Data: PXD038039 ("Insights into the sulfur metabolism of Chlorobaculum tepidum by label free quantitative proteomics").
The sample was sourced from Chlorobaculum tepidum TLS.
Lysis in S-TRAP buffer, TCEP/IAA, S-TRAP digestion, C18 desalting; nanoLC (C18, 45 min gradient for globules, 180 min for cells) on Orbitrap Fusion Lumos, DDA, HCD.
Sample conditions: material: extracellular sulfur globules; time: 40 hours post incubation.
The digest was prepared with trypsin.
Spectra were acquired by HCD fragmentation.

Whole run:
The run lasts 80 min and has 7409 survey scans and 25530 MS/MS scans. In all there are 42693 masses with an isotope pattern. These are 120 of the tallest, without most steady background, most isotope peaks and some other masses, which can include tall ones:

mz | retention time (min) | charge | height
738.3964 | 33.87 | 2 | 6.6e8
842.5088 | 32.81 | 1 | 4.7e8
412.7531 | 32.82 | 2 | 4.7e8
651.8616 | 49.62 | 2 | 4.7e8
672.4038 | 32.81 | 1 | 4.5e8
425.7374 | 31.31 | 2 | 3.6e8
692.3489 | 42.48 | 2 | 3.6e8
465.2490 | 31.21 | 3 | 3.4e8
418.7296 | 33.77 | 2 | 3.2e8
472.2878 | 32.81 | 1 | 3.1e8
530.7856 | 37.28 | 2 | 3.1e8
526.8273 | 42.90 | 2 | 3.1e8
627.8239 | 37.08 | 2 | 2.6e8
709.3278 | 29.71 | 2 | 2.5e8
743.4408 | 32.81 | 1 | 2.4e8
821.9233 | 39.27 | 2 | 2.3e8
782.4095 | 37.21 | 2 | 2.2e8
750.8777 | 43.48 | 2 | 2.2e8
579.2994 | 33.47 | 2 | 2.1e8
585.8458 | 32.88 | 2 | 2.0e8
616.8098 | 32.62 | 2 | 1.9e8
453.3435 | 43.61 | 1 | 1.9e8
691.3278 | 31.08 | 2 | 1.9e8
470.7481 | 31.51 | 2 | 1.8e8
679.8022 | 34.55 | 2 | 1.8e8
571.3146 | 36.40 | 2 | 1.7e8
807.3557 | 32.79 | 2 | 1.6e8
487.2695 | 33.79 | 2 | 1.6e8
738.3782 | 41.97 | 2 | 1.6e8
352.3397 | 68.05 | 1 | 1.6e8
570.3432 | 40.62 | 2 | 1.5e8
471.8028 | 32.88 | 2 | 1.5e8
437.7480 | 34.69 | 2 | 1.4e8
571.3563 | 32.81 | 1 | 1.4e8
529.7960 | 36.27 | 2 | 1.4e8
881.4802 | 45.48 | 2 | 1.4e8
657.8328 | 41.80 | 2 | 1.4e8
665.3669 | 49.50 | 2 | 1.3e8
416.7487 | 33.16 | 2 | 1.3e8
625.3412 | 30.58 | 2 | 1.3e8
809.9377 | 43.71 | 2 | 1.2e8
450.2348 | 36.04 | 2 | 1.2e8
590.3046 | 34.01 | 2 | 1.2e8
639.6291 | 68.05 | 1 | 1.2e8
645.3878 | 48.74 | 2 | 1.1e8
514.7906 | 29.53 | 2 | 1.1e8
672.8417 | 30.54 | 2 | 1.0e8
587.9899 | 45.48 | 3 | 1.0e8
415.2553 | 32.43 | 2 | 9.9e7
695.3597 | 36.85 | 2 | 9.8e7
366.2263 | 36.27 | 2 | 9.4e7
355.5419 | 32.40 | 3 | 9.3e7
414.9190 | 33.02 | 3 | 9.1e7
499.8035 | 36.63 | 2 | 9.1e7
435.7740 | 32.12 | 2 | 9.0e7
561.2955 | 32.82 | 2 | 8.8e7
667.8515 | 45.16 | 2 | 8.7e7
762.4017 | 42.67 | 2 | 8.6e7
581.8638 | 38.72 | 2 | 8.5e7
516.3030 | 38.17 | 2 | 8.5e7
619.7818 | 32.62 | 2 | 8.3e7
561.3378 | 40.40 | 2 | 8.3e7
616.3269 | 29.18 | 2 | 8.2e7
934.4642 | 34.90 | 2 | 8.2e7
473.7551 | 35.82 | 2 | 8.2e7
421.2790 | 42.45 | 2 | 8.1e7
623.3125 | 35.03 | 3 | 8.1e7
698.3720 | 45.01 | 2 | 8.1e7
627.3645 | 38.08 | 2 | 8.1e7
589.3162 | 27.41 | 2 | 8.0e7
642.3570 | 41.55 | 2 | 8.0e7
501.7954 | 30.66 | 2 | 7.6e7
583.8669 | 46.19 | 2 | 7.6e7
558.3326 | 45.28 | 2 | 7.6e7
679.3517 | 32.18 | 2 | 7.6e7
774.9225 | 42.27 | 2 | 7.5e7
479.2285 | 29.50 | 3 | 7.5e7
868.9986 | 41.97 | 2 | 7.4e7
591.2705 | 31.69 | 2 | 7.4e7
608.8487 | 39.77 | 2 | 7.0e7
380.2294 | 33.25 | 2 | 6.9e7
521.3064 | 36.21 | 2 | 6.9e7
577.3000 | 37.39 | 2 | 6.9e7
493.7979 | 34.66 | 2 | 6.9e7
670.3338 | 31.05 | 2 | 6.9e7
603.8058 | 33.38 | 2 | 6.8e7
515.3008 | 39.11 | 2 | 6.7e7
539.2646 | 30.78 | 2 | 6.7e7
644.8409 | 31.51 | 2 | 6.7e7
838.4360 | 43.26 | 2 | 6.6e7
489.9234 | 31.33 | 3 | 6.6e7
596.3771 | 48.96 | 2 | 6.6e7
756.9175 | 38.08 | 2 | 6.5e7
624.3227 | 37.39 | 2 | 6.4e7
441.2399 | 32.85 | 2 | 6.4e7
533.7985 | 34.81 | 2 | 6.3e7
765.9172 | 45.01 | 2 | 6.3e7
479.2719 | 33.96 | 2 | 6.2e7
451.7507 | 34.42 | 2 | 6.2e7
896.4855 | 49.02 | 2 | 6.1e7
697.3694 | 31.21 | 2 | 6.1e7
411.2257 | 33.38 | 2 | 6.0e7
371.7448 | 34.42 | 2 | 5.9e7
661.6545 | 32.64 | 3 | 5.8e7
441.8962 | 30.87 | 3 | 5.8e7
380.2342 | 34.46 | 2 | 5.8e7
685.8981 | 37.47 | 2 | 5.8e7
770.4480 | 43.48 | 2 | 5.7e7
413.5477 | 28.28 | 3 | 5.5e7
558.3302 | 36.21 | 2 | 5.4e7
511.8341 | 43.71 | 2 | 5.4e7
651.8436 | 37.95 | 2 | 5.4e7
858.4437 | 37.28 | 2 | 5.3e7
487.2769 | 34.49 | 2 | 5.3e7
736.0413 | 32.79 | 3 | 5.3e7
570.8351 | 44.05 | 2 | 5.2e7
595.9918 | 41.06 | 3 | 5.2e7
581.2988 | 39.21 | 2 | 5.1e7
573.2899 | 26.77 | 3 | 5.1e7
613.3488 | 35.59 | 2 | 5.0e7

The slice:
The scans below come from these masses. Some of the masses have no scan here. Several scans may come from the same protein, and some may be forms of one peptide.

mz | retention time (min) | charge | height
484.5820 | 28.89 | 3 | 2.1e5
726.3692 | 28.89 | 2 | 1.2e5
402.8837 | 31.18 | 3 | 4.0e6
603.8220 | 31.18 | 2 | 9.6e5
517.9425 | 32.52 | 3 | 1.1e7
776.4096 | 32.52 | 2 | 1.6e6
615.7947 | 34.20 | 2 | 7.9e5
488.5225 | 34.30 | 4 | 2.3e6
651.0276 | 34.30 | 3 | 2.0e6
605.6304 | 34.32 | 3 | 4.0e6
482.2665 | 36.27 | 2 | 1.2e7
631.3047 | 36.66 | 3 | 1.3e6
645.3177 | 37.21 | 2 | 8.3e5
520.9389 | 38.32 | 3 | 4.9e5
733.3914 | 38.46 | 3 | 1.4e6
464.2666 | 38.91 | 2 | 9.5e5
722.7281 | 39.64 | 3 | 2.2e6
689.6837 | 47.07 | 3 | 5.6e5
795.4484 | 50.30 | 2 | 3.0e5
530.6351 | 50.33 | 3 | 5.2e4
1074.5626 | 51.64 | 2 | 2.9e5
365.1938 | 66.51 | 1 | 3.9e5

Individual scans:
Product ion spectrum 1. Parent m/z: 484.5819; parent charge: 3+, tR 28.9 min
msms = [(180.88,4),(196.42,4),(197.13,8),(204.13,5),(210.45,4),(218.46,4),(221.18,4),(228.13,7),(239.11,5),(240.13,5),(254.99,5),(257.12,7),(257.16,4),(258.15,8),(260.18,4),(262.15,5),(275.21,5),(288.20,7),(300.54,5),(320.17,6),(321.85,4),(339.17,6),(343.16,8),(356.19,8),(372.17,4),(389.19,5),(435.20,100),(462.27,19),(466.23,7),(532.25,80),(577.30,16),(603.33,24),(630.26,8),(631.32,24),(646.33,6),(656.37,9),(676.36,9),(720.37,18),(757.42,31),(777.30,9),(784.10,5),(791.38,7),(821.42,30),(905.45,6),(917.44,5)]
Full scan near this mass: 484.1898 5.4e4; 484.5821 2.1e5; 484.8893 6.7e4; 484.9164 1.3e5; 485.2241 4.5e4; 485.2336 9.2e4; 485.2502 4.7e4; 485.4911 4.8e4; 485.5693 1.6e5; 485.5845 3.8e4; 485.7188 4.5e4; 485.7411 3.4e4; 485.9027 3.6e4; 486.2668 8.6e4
Explained peaks: 720.37 y6+, 821.42 y7+, 320.17 b2+, 435.20 b3+, 532.25 b4+, 631.32 b5+, 917.44 b8+, 257.16 y2-H2O+, 258.15 y2-NH3+, 646.33 y5-NH3+, 656.37 y6-CH4SO+, 757.42 y7-CH4SO+, 603.33 a5+, 197.13 int PV
Proposed peptide: RYDPVTGQM(+15.99)LQK
Chance of being right: 0.99
Source protein: UvrABC system protein A (uvrA1, Q8KBU3)

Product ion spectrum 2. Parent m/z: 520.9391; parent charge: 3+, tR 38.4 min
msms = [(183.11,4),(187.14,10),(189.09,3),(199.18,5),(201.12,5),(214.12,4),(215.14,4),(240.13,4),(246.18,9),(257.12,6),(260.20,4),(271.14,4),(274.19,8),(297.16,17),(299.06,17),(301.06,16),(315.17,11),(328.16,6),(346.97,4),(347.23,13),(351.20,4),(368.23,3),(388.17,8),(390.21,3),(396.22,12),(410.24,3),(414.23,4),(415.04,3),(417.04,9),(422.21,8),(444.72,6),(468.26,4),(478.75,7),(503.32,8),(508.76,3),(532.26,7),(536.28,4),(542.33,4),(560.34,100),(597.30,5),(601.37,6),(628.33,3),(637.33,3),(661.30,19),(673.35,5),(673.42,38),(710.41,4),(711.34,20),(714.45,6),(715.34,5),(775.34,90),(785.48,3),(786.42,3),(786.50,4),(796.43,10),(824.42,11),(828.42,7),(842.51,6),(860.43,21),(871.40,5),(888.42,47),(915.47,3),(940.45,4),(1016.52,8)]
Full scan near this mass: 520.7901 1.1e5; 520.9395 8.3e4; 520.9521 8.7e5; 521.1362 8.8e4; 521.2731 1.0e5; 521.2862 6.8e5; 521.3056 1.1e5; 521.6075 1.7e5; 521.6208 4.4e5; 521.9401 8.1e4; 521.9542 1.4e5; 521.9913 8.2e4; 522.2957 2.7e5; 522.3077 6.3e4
Explained peaks: 274.19 y2+, 536.28 y4+, 673.35 y5+, 786.42 y6+, 915.47 y7+, 1016.52 y8+, 508.76 y8++, 637.33 y11++, 189.09 b2+, 628.33 b7-H2O+
Proposed peptide: STVGTVTEIHDFVR
Chance of being right: 0.90
Source protein: UvrABC system protein A (uvrA1, Q8KBU3)
Apparently also in the isolation window: M(+15.99)RLDENLIGGVTVK, charge 3, m/z 520.95; its peaks: 246.18 y2+, 347.23 y3+, 503.32 y5+, 532.26 b4+, 560.34 y6+, 661.30 b5+, 673.42 y7+, 775.34 b6+, 786.50 y8+, 888.42 b7+

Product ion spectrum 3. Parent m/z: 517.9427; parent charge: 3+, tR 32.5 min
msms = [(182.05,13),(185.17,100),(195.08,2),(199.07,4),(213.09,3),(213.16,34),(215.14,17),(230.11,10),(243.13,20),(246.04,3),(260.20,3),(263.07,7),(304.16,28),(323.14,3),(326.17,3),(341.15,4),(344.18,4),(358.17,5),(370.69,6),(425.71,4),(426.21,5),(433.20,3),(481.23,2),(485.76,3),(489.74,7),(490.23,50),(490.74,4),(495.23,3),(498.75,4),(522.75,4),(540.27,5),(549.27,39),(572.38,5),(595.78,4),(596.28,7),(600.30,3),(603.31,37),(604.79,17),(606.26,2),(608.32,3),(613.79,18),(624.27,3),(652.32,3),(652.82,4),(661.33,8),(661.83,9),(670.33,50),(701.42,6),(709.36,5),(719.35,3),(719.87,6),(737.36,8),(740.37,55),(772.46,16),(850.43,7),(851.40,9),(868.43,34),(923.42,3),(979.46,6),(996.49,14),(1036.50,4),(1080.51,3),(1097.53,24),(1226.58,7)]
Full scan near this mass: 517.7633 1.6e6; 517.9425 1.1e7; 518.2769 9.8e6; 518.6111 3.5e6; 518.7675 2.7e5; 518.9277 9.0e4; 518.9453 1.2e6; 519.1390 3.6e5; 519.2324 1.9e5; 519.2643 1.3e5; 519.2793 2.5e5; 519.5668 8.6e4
Explained peaks: 304.16 y2+, 433.20 y3+, 490.23 y4+, 603.31 y5+, 740.37 y6+, 370.69 y6++, 868.43 y7+, 996.49 y8+, 498.75 y8++, 1097.53 y9+, 549.27 y9++, 1226.58 y10+, 613.79 y10++, 670.33 y11++, 719.87 y12++, 213.16 b2+, 851.40 y7-NH3+, 425.71 y7-H2O++, 426.21 y7-NH3++, 979.46 y8-NH3+, 489.74 y8-H2O++, 1080.51 y9-NH3+, 540.27 y9-H2O++, 604.79 y10-H2O++, 661.33 y11-H2O++, 661.83 y11-NH3++, 185.17 a2+, 215.14 int LE-CO, 230.11 int TQ, 243.13 int LE, 326.17 int LET-H2O, 344.18 int LET, 358.17 int TQQ, 495.23 int TQQH
Proposed peptide: LVLETQQHLGEER
Chance of being right: 0.99
Source protein: ATP synthase subunit beta 2 (atpD2, Q8KAC9)

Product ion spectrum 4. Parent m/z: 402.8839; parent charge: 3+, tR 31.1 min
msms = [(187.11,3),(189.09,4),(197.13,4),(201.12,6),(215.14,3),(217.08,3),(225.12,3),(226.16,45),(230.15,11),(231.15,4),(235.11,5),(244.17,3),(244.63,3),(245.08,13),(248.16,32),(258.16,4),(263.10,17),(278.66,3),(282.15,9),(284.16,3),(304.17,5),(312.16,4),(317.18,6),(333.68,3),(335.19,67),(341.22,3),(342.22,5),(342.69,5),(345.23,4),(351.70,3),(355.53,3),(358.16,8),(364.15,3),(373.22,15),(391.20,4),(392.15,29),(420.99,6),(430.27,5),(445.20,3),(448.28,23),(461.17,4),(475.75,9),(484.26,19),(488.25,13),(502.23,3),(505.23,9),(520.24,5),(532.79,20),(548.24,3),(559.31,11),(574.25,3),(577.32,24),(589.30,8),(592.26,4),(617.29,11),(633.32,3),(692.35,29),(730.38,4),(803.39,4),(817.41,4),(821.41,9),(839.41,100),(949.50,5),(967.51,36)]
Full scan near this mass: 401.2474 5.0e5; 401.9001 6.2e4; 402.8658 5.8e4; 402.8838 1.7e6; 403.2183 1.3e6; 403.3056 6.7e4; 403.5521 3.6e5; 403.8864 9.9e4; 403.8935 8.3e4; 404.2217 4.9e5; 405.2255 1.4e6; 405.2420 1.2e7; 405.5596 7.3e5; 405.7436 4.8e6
Explained peaks: 248.16 y2+, 335.19 y3+, 448.28 y4+, 577.32 y5+, 692.35 y6+, 839.41 y7+, 967.51 y8+, 484.26 y8++, 532.79 y9++, 355.53 y9+++, 230.15 y2-H2O+, 317.18 y3-H2O+, 430.27 y4-H2O+, 559.31 y5-H2O+, 821.41 y7-H2O+, 949.50 y8-H2O+, 475.75 y8-NH3++, 189.09 int ST, 201.12 int LS, 217.08 int DE-CO, 226.16 int PK, 235.11 int FD-CO, 245.08 int DE, 263.10 int FD, 358.16 int DEL, 373.22 int PKF, 391.20 int KFD, 392.15 int FDE, 445.20 int DELS, 488.25 int PKFD, 505.23 int FDEL, 520.24 int KFDE, 617.29 int PKFDE, 730.38 int PKFDEL
Proposed peptide: AAPKFDELSTK
Chance of being right: 0.99
Source protein: ATP synthase subunit beta 2 (atpD2, Q8KAC9)

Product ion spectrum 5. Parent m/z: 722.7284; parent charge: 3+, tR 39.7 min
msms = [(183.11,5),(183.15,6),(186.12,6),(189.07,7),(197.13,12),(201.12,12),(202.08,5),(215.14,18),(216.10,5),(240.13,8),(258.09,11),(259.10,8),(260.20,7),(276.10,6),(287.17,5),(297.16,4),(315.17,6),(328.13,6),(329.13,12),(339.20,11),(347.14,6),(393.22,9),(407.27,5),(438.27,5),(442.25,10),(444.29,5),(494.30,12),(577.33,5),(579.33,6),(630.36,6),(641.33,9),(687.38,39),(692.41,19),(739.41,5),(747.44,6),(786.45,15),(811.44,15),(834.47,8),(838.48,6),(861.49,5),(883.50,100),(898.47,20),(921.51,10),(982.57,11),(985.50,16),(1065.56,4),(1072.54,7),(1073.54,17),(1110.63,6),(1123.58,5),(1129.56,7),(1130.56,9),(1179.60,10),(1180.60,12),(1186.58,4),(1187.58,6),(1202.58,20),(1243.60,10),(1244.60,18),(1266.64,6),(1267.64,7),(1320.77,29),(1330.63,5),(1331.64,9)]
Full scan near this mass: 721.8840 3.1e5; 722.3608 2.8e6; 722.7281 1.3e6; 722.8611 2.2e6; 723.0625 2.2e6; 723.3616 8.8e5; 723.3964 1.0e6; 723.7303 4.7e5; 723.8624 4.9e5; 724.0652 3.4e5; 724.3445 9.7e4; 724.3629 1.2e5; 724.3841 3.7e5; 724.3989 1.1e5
Explained peaks: 444.29 y4+, 287.17 y5++, 630.36 y6+, 687.38 y7+, 786.45 y8+, 883.50 y9+, 442.25 y9++, 982.57 y10+, 1110.63 y11+, 1320.77 y13+, 189.07 b2+, 276.10 b3+, 347.14 b4+, 258.09 b3-H2O+, 329.13 b4-H2O+, 339.20 int PIQ, 438.27 int PIQV
Proposed peptide: GMSAVNTGKPIQVPVGGEVLGR
Chance of being right: 0.99
Source protein: ATP synthase subunit beta 2 (atpD2, Q8KAC9)
Apparently also in the isolation window: LSGGGSSSGLM(+15.99)SFLK, charge 2, m/z 722.36; its peaks: 201.12 b2+, 260.20 y2+, 315.17 b4+, 407.27 y3+, 494.30 y4+, 641.33 y5+, 811.44 y7+, 898.47 y8+, 985.50 y9+, 1072.54 y10+, 1129.56 y11+, 1186.58 y12+, 1243.60 y13+, 1330.63 y14+

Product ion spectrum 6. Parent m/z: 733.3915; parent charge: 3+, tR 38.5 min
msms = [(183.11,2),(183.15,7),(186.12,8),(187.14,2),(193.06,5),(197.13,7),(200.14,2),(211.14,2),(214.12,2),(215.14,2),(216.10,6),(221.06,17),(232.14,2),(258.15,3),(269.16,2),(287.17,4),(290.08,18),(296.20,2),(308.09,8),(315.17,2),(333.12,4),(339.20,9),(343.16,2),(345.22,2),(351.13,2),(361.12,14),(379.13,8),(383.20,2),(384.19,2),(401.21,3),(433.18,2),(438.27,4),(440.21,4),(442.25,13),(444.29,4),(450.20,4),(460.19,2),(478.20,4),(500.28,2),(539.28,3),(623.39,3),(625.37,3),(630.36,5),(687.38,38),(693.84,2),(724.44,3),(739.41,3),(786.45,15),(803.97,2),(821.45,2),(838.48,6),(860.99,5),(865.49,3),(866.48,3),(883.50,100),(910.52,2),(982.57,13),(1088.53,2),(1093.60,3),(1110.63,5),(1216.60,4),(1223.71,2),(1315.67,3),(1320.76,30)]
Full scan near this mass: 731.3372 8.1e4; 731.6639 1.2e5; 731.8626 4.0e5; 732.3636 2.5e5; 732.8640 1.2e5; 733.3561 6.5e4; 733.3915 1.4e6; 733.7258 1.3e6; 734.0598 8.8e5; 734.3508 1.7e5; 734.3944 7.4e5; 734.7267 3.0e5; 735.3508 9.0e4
Relative to scan 5, the neutral mass is about 31.99 Da heavier. Recurring here: that scan's y6+, y7+, y8+, y9+, y9++, y10+, y11+ and y13+. Shifted by that mass: scan 5's b2+ to 221.06, b3+ to 308.09, b4+ to 379.13.
Explained peaks: 232.14 y2+, 345.22 y3+, 444.29 y4+, 287.17 y5++, 630.36 y6+, 687.38 y7+, 786.45 y8+, 883.50 y9+, 442.25 y9++, 982.57 y10+, 1110.63 y11+, 1223.71 y12+, 1320.76 y13+, 803.97 y16++, 860.99 y17++, 910.52 y18++, 221.06 b2+, 308.09 b3+, 379.13 b4+, 478.20 b5+, 1088.53 b11+, 1216.60 b12+, 1315.67 b13+, 865.49 y9-H2O+, 866.48 y9-NH3+, 1093.60 y11-NH3+, 290.08 b3-H2O+, 361.12 b4-H2O+, 460.19 b5-H2O+, 193.06 a2+, 351.13 a4+, 450.20 a5+, 183.15 int PI-CO, 186.12 int GK, 197.13 int VP, 211.14 int PI, 214.12 int VN, 216.10 int NT, 258.15 int SAV, 296.20 int VPV, 315.17 int VNT, 339.20 int PIQ, 343.16 int VGGE, 401.21 int NTGK, 438.27 int PIQV, 440.21 int PVGGE, 539.28 int PVGGEV
Proposed peptide: GM(+31.99)SAVNTGKPIQVPVGGEVLGR
Chance of being right: 0.85
Source protein: ATP synthase subunit beta 2 (atpD2, Q8KAC9)

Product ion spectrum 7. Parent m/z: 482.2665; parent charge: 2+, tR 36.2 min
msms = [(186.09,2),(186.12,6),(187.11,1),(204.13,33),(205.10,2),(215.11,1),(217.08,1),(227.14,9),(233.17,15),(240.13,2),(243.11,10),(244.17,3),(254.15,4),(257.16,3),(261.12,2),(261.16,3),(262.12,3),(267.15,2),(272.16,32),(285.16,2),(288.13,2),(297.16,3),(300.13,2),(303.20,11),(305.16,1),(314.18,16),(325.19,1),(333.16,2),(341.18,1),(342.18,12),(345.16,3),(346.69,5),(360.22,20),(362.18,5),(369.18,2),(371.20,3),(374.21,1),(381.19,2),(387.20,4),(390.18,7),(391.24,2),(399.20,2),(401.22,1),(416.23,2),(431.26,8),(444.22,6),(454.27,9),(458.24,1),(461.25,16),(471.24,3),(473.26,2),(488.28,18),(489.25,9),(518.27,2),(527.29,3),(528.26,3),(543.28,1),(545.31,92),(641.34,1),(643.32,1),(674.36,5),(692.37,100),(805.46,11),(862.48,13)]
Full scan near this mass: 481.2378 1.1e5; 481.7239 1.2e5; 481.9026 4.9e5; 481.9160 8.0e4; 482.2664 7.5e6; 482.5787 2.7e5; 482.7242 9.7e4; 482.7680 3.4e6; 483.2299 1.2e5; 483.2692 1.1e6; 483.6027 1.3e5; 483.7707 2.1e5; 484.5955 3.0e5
Explained peaks: 204.13 y2+, 303.20 y3+, 360.22 y4+, 431.26 y5+, 488.28 y6+, 545.31 y7+, 692.37 y8+, 346.69 y8++, 805.46 y9+, 862.48 y10+, 272.16 b3+, 186.12 y2-H2O+, 187.11 y2-NH3+, 254.15 b3-H2O+, 401.22 b4-H2O+, 458.24 b5-H2O+, 643.32 b8-H2O+, 244.17 a3+, 473.26 p-H2O++, 186.09 int GGA, 205.10 int FG, 233.17 int LF-CO, 243.11 int GGAG, 261.16 int LF, 262.12 int FGG, 285.16 int GAGV, 333.16 int FGGA
Proposed peptide: TGLFGGAGVGK
Chance of being right: 0.99
Source protein: ATP synthase subunit beta 2 (atpD2, Q8KAC9)

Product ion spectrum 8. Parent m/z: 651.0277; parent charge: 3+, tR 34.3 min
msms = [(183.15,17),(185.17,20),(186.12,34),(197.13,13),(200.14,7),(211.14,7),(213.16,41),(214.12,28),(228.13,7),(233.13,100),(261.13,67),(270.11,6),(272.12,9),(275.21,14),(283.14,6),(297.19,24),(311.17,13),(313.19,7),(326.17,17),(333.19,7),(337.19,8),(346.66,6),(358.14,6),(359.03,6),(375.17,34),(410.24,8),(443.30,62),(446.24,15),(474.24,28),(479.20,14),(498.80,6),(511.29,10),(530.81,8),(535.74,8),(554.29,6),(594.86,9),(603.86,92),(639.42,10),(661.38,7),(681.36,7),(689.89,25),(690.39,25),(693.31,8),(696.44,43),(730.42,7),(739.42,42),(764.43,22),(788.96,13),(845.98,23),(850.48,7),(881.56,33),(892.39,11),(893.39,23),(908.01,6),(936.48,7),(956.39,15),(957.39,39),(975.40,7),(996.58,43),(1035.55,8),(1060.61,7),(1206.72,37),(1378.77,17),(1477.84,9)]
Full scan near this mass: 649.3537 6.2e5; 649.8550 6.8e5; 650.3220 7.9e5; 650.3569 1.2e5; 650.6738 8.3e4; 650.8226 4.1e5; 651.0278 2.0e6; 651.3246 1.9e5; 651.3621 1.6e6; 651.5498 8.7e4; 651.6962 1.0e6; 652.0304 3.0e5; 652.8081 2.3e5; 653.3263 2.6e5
Explained peaks: 275.21 y2+, 443.30 y4+, 639.42 y6+, 696.44 y7+, 881.56 y9+, 996.58 y10+, 498.80 y10++, 1206.72 y12+, 603.86 y12++, 661.38 y13++, 1378.77 y14+, 689.89 y14++, 1477.84 y15+, 739.42 y15++, 788.96 y16++, 845.98 y17++, 261.13 b2+, 375.17 b3+, 474.24 b4+, 594.86 y12-H2O++, 730.42 y15-H2O++, 197.13 b2-CH4SO+, 311.17 b3-CH4SO+, 358.14 b3-NH3+, 410.24 b4-CH4SO+, 681.36 b7-CH4SO+, 233.13 a2+, 446.24 a4+, 183.15 int PI-CO, 186.12 int GK, 200.14 int AK, 211.14 int PI, 214.12 int NV, 228.13 int LN, 270.11 int GDP, 272.12 int VGD, 297.19 int PAK, 313.19 int NVV, 326.17 int DPI, 511.29 int PIDGK, 690.39 y14++ 13C
Proposed peptide: M(+15.99)LNVVGDPIDGKGPVPAKK
Chance of being right: 0.99
Source protein: ATP synthase subunit beta 2 (atpD2, Q8KAC9)

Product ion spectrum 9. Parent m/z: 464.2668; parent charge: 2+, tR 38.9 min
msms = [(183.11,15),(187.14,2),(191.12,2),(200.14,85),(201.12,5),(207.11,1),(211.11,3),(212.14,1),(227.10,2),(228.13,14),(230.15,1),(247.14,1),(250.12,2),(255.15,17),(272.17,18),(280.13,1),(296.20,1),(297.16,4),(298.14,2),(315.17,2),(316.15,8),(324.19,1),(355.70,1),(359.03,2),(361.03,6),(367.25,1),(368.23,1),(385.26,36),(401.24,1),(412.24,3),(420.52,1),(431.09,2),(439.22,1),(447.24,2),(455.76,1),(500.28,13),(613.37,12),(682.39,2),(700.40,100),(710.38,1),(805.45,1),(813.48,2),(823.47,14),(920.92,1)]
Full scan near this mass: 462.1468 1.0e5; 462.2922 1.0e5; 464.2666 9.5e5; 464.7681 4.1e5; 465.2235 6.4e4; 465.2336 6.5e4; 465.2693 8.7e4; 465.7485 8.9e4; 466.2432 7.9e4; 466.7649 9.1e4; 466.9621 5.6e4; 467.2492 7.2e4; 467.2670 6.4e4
Explained peaks: 272.17 y2+, 385.26 y3+, 500.28 y4+, 613.37 y5+, 700.40 y6+, 813.48 y7+, 228.13 b2+, 315.17 b3+, 255.15 y2-NH3+, 367.25 y3-H2O+, 368.23 y3-NH3+, 682.39 y6-H2O+, 211.11 b2-NH3+, 297.16 b3-H2O+, 298.14 b3-NH3+, 200.14 a2+, 455.76 p-NH3++, 183.11 int IS-H2O, 201.12 int IS, 316.15 int SLD
Proposed peptide: NISLDIPR
Chance of being right: 0.99
Source protein: UvrABC system protein A (uvrA1, Q8KBU3)

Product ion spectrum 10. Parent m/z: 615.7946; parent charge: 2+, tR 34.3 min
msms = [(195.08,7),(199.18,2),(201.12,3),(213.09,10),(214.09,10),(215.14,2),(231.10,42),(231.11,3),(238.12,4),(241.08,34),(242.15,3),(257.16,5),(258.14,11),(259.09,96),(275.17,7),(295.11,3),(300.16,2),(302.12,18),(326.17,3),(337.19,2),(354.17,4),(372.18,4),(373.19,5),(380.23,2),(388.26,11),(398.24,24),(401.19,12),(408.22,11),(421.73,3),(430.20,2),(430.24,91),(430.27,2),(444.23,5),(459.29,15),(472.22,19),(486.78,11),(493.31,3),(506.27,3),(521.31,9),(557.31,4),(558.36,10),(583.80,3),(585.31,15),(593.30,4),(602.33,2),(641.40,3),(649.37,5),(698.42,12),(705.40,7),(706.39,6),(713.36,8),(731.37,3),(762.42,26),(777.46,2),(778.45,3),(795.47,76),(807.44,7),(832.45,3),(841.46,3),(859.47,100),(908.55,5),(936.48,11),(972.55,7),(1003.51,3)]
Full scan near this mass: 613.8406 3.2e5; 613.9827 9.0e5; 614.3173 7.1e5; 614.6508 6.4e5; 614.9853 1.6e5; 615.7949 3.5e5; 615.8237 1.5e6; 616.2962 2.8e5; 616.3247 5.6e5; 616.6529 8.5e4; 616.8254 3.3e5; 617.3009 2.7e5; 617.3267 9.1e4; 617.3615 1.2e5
Explained peaks: 506.27 y4+, 593.30 y5+, 706.39 y6+, 807.44 y7+, 936.48 y8+, 295.11 b2+, 231.11 b2-CH4SO+, 583.80 p-CH4SO++
Proposed peptide: FM(+15.99)ETLSPYAR
Chance of being right: 0.90
Source protein: UvrABC system protein A (uvrA1, Q8KBU3)
Apparently also in the isolation window: EELPGM(+15.99)VALQK, charge 2, m/z 615.82; its peaks: 259.09 b2+, 275.17 y2+, 372.18 b3+, 388.26 y3+, 459.29 y4+, 558.36 y5+, 705.40 y6+, 762.42 y7+, 859.47 y8+, 972.55 y9+

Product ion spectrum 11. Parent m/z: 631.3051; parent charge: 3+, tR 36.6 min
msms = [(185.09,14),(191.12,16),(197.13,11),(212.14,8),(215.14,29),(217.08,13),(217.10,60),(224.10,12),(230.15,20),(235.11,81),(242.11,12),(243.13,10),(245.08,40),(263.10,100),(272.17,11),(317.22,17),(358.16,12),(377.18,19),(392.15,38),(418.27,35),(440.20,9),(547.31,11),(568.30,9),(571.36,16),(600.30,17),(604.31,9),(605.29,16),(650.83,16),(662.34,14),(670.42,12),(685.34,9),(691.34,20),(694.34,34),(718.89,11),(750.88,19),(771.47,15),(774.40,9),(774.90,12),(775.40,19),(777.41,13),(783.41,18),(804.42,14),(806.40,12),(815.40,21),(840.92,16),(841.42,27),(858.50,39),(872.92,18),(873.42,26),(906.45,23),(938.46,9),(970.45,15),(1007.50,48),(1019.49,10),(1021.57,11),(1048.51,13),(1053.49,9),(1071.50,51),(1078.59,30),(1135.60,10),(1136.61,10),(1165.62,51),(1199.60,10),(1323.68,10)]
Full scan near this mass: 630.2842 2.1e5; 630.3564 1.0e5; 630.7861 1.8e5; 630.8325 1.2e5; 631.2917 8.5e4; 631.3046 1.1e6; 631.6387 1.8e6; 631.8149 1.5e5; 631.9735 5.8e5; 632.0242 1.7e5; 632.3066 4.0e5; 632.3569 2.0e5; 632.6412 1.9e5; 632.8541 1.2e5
Explained peaks: 317.22 y3+, 418.27 y4+, 547.31 y5+, 841.42 y7+, 970.45 y8+, 1071.50 y9+, 1199.60 y10+, 600.30 y10++, 650.83 y11++, 694.34 y12++, 750.88 y13++, 815.40 y14++, 872.92 y15++, 263.10 b2+, 392.15 b3+, 777.41 y7-CH4SO+, 906.45 y8-CH4SO+, 1007.50 y9-CH4SO+, 1053.49 y9-H2O+, 1135.60 y10-CH4SO+, 568.30 y10-CH4SO++, 1323.68 y12-CH4SO+, 662.34 y12-CH4SO++, 685.34 y12-H2O++, 718.89 y13-CH4SO++, 783.41 y14-CH4SO++, 806.40 y14-H2O++, 840.92 y15-CH4SO++, 235.11 a2+, 212.14 int TK-H2O, 215.14 int EL-CO, 217.08 int DE-CO, 230.15 int TK, 243.13 int EL, 245.08 int DE, 358.16 int DEL, 873.42 y15++ 13C, 1136.61 y10-CH4SO+ 13C
Proposed peptide: FDELSTKTEM(+15.99)FETGIK
Chance of being right: 0.99
Source protein: ATP synthase subunit beta 2 (atpD2, Q8KAC9)

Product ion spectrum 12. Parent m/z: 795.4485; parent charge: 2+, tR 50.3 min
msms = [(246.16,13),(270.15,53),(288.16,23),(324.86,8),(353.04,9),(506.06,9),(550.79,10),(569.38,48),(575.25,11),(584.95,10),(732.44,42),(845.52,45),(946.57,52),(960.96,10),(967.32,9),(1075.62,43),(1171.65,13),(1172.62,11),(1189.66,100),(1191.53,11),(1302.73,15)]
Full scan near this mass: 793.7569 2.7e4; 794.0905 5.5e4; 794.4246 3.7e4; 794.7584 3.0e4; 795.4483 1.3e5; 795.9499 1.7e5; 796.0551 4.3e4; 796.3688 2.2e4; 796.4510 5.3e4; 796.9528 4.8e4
Explained peaks: 246.16 y2+, 569.38 y5+, 732.44 y6+, 845.52 y7+, 946.57 y8+, 1075.62 y9+, 1189.66 y10+, 1302.73 y11+, 288.16 b3+, 1171.65 y10-H2O+, 1172.62 y10-NH3+, 270.15 b3-H2O+
Proposed peptide: SSLINETLYPLLAR
Chance of being right: 0.99
Source protein: UvrABC system protein A (uvrA1, Q8KBU3)

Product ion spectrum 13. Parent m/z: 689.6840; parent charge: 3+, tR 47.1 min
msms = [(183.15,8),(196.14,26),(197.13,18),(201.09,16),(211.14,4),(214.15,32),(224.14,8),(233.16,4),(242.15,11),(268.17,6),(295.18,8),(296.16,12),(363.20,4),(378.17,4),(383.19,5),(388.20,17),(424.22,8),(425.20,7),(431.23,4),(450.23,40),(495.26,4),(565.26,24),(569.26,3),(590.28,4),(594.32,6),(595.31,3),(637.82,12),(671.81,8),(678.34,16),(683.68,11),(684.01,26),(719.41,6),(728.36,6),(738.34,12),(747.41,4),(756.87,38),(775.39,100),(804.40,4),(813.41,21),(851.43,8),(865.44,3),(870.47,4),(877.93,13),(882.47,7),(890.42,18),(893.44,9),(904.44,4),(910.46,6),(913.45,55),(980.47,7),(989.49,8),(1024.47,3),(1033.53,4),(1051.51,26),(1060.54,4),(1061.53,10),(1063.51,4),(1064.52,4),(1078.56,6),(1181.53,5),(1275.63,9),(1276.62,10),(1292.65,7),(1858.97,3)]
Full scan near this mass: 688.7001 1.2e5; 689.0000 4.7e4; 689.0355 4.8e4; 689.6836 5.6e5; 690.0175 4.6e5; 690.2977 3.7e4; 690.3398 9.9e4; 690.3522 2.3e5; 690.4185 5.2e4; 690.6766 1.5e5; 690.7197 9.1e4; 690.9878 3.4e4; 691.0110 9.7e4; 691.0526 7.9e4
Explained peaks: no ion series assigned
Proposed peptide: unassigned

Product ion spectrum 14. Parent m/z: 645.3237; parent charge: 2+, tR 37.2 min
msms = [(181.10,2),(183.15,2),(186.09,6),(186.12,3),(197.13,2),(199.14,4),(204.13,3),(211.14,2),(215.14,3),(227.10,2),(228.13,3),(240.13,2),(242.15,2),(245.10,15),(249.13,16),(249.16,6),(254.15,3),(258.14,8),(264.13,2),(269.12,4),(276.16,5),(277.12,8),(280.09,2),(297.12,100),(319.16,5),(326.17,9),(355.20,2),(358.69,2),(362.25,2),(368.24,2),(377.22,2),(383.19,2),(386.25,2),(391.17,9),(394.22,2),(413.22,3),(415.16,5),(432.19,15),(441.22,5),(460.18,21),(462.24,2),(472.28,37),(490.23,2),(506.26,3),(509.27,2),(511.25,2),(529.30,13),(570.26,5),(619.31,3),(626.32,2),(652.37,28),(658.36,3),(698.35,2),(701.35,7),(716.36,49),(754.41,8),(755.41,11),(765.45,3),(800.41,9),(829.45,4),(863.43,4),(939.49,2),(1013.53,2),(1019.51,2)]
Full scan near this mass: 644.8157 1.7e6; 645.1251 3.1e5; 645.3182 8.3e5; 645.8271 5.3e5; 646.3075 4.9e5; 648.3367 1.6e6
Explained peaks: 204.13 y2+, 319.16 y3+, 529.30 y5+, 701.35 y7+, 800.41 y8+, 1013.53 y10+, 277.12 b2+, 391.17 b3+, 490.23 b4+, 186.12 y2-H2O+, 626.32 y6-H2O+, 249.13 a2+, 462.24 a4+
Proposed peptide: M(+31.99)LNVVGDPIDGK
Chance of being right: 0.90
Source protein: ATP synthase subunit beta 2 (atpD2, Q8KAC9)

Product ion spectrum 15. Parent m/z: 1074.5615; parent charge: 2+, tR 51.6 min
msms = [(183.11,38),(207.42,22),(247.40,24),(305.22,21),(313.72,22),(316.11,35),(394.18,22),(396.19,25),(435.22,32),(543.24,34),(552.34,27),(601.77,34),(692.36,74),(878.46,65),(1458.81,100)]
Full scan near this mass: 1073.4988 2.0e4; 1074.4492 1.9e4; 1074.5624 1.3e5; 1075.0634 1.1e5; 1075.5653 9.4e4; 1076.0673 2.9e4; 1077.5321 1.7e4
Explained peaks: 435.22 y5+, 692.36 y8+, 878.46 y10+, 1458.81 y16+, 543.24 b5+, 396.19 b4-H2O+, 316.11 int DAE
Proposed peptide: QVDAEFPLGSLISVTGVSGSGK
Chance of being right: 0.60
Source protein: UvrABC system protein A (uvrA1, Q8KBU3), if the peptide is right

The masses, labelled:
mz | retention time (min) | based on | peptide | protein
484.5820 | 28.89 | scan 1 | RYDPVTGQM(+15.99)LQK | uvrA1
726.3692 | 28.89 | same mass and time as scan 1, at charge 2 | RYDPVTGQM(+15.99)LQK | uvrA1
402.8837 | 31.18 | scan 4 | AAPKFDELSTK | atpD2
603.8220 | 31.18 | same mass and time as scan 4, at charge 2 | AAPKFDELSTK | atpD2
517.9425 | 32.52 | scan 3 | LVLETQQHLGEER | atpD2
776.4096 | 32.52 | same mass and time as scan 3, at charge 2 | LVLETQQHLGEER | atpD2
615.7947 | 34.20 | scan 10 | FM(+15.99)ETLSPYAR | uvrA1
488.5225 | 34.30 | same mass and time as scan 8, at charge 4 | M(+15.99)LNVVGDPIDGKGPVPAKK | atpD2
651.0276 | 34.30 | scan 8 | M(+15.99)LNVVGDPIDGKGPVPAKK | atpD2
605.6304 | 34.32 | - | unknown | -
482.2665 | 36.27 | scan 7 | TGLFGGAGVGK | atpD2
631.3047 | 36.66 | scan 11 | FDELSTKTEM(+15.99)FETGIK | atpD2
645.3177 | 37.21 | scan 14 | M(+31.99)LNVVGDPIDGK | atpD2
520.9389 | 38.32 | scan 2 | STVGTVTEIHDFVR | uvrA1
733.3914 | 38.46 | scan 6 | GM(+31.99)SAVNTGKPIQVPVGGEVLGR | atpD2
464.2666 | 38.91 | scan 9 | NISLDIPR | uvrA1
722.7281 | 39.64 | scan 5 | GMSAVNTGKPIQVPVGGEVLGR | atpD2
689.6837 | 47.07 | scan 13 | unknown | -
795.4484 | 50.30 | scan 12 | SSLINETLYPLLAR | uvrA1
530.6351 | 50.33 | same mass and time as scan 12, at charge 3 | SSLINETLYPLLAR | uvrA1
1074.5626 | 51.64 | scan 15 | QVDAEFPLGSLISVTGVSGSGK (uncertain) | uvrA1, if the peptide is right
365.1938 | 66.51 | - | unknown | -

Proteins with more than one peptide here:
- Scans 1, 2, 9, 10 and 12: 5 peptides of UvrABC system protein A (uvrA1, Q8KBU3). These scans cover residues 18-25, 55-64, 98-111, 120-131 and 650-663 of its 950 residues. Scan 15 may belong here too.
- Scans 3, 4, 5, 6, 7, 8, 11 and 14: 7 peptides of ATP synthase subunit beta 2 (atpD2, Q8KAC9). These scans cover residues 40-52, 67-107, 114-133 and 147-157 of its 462 residues.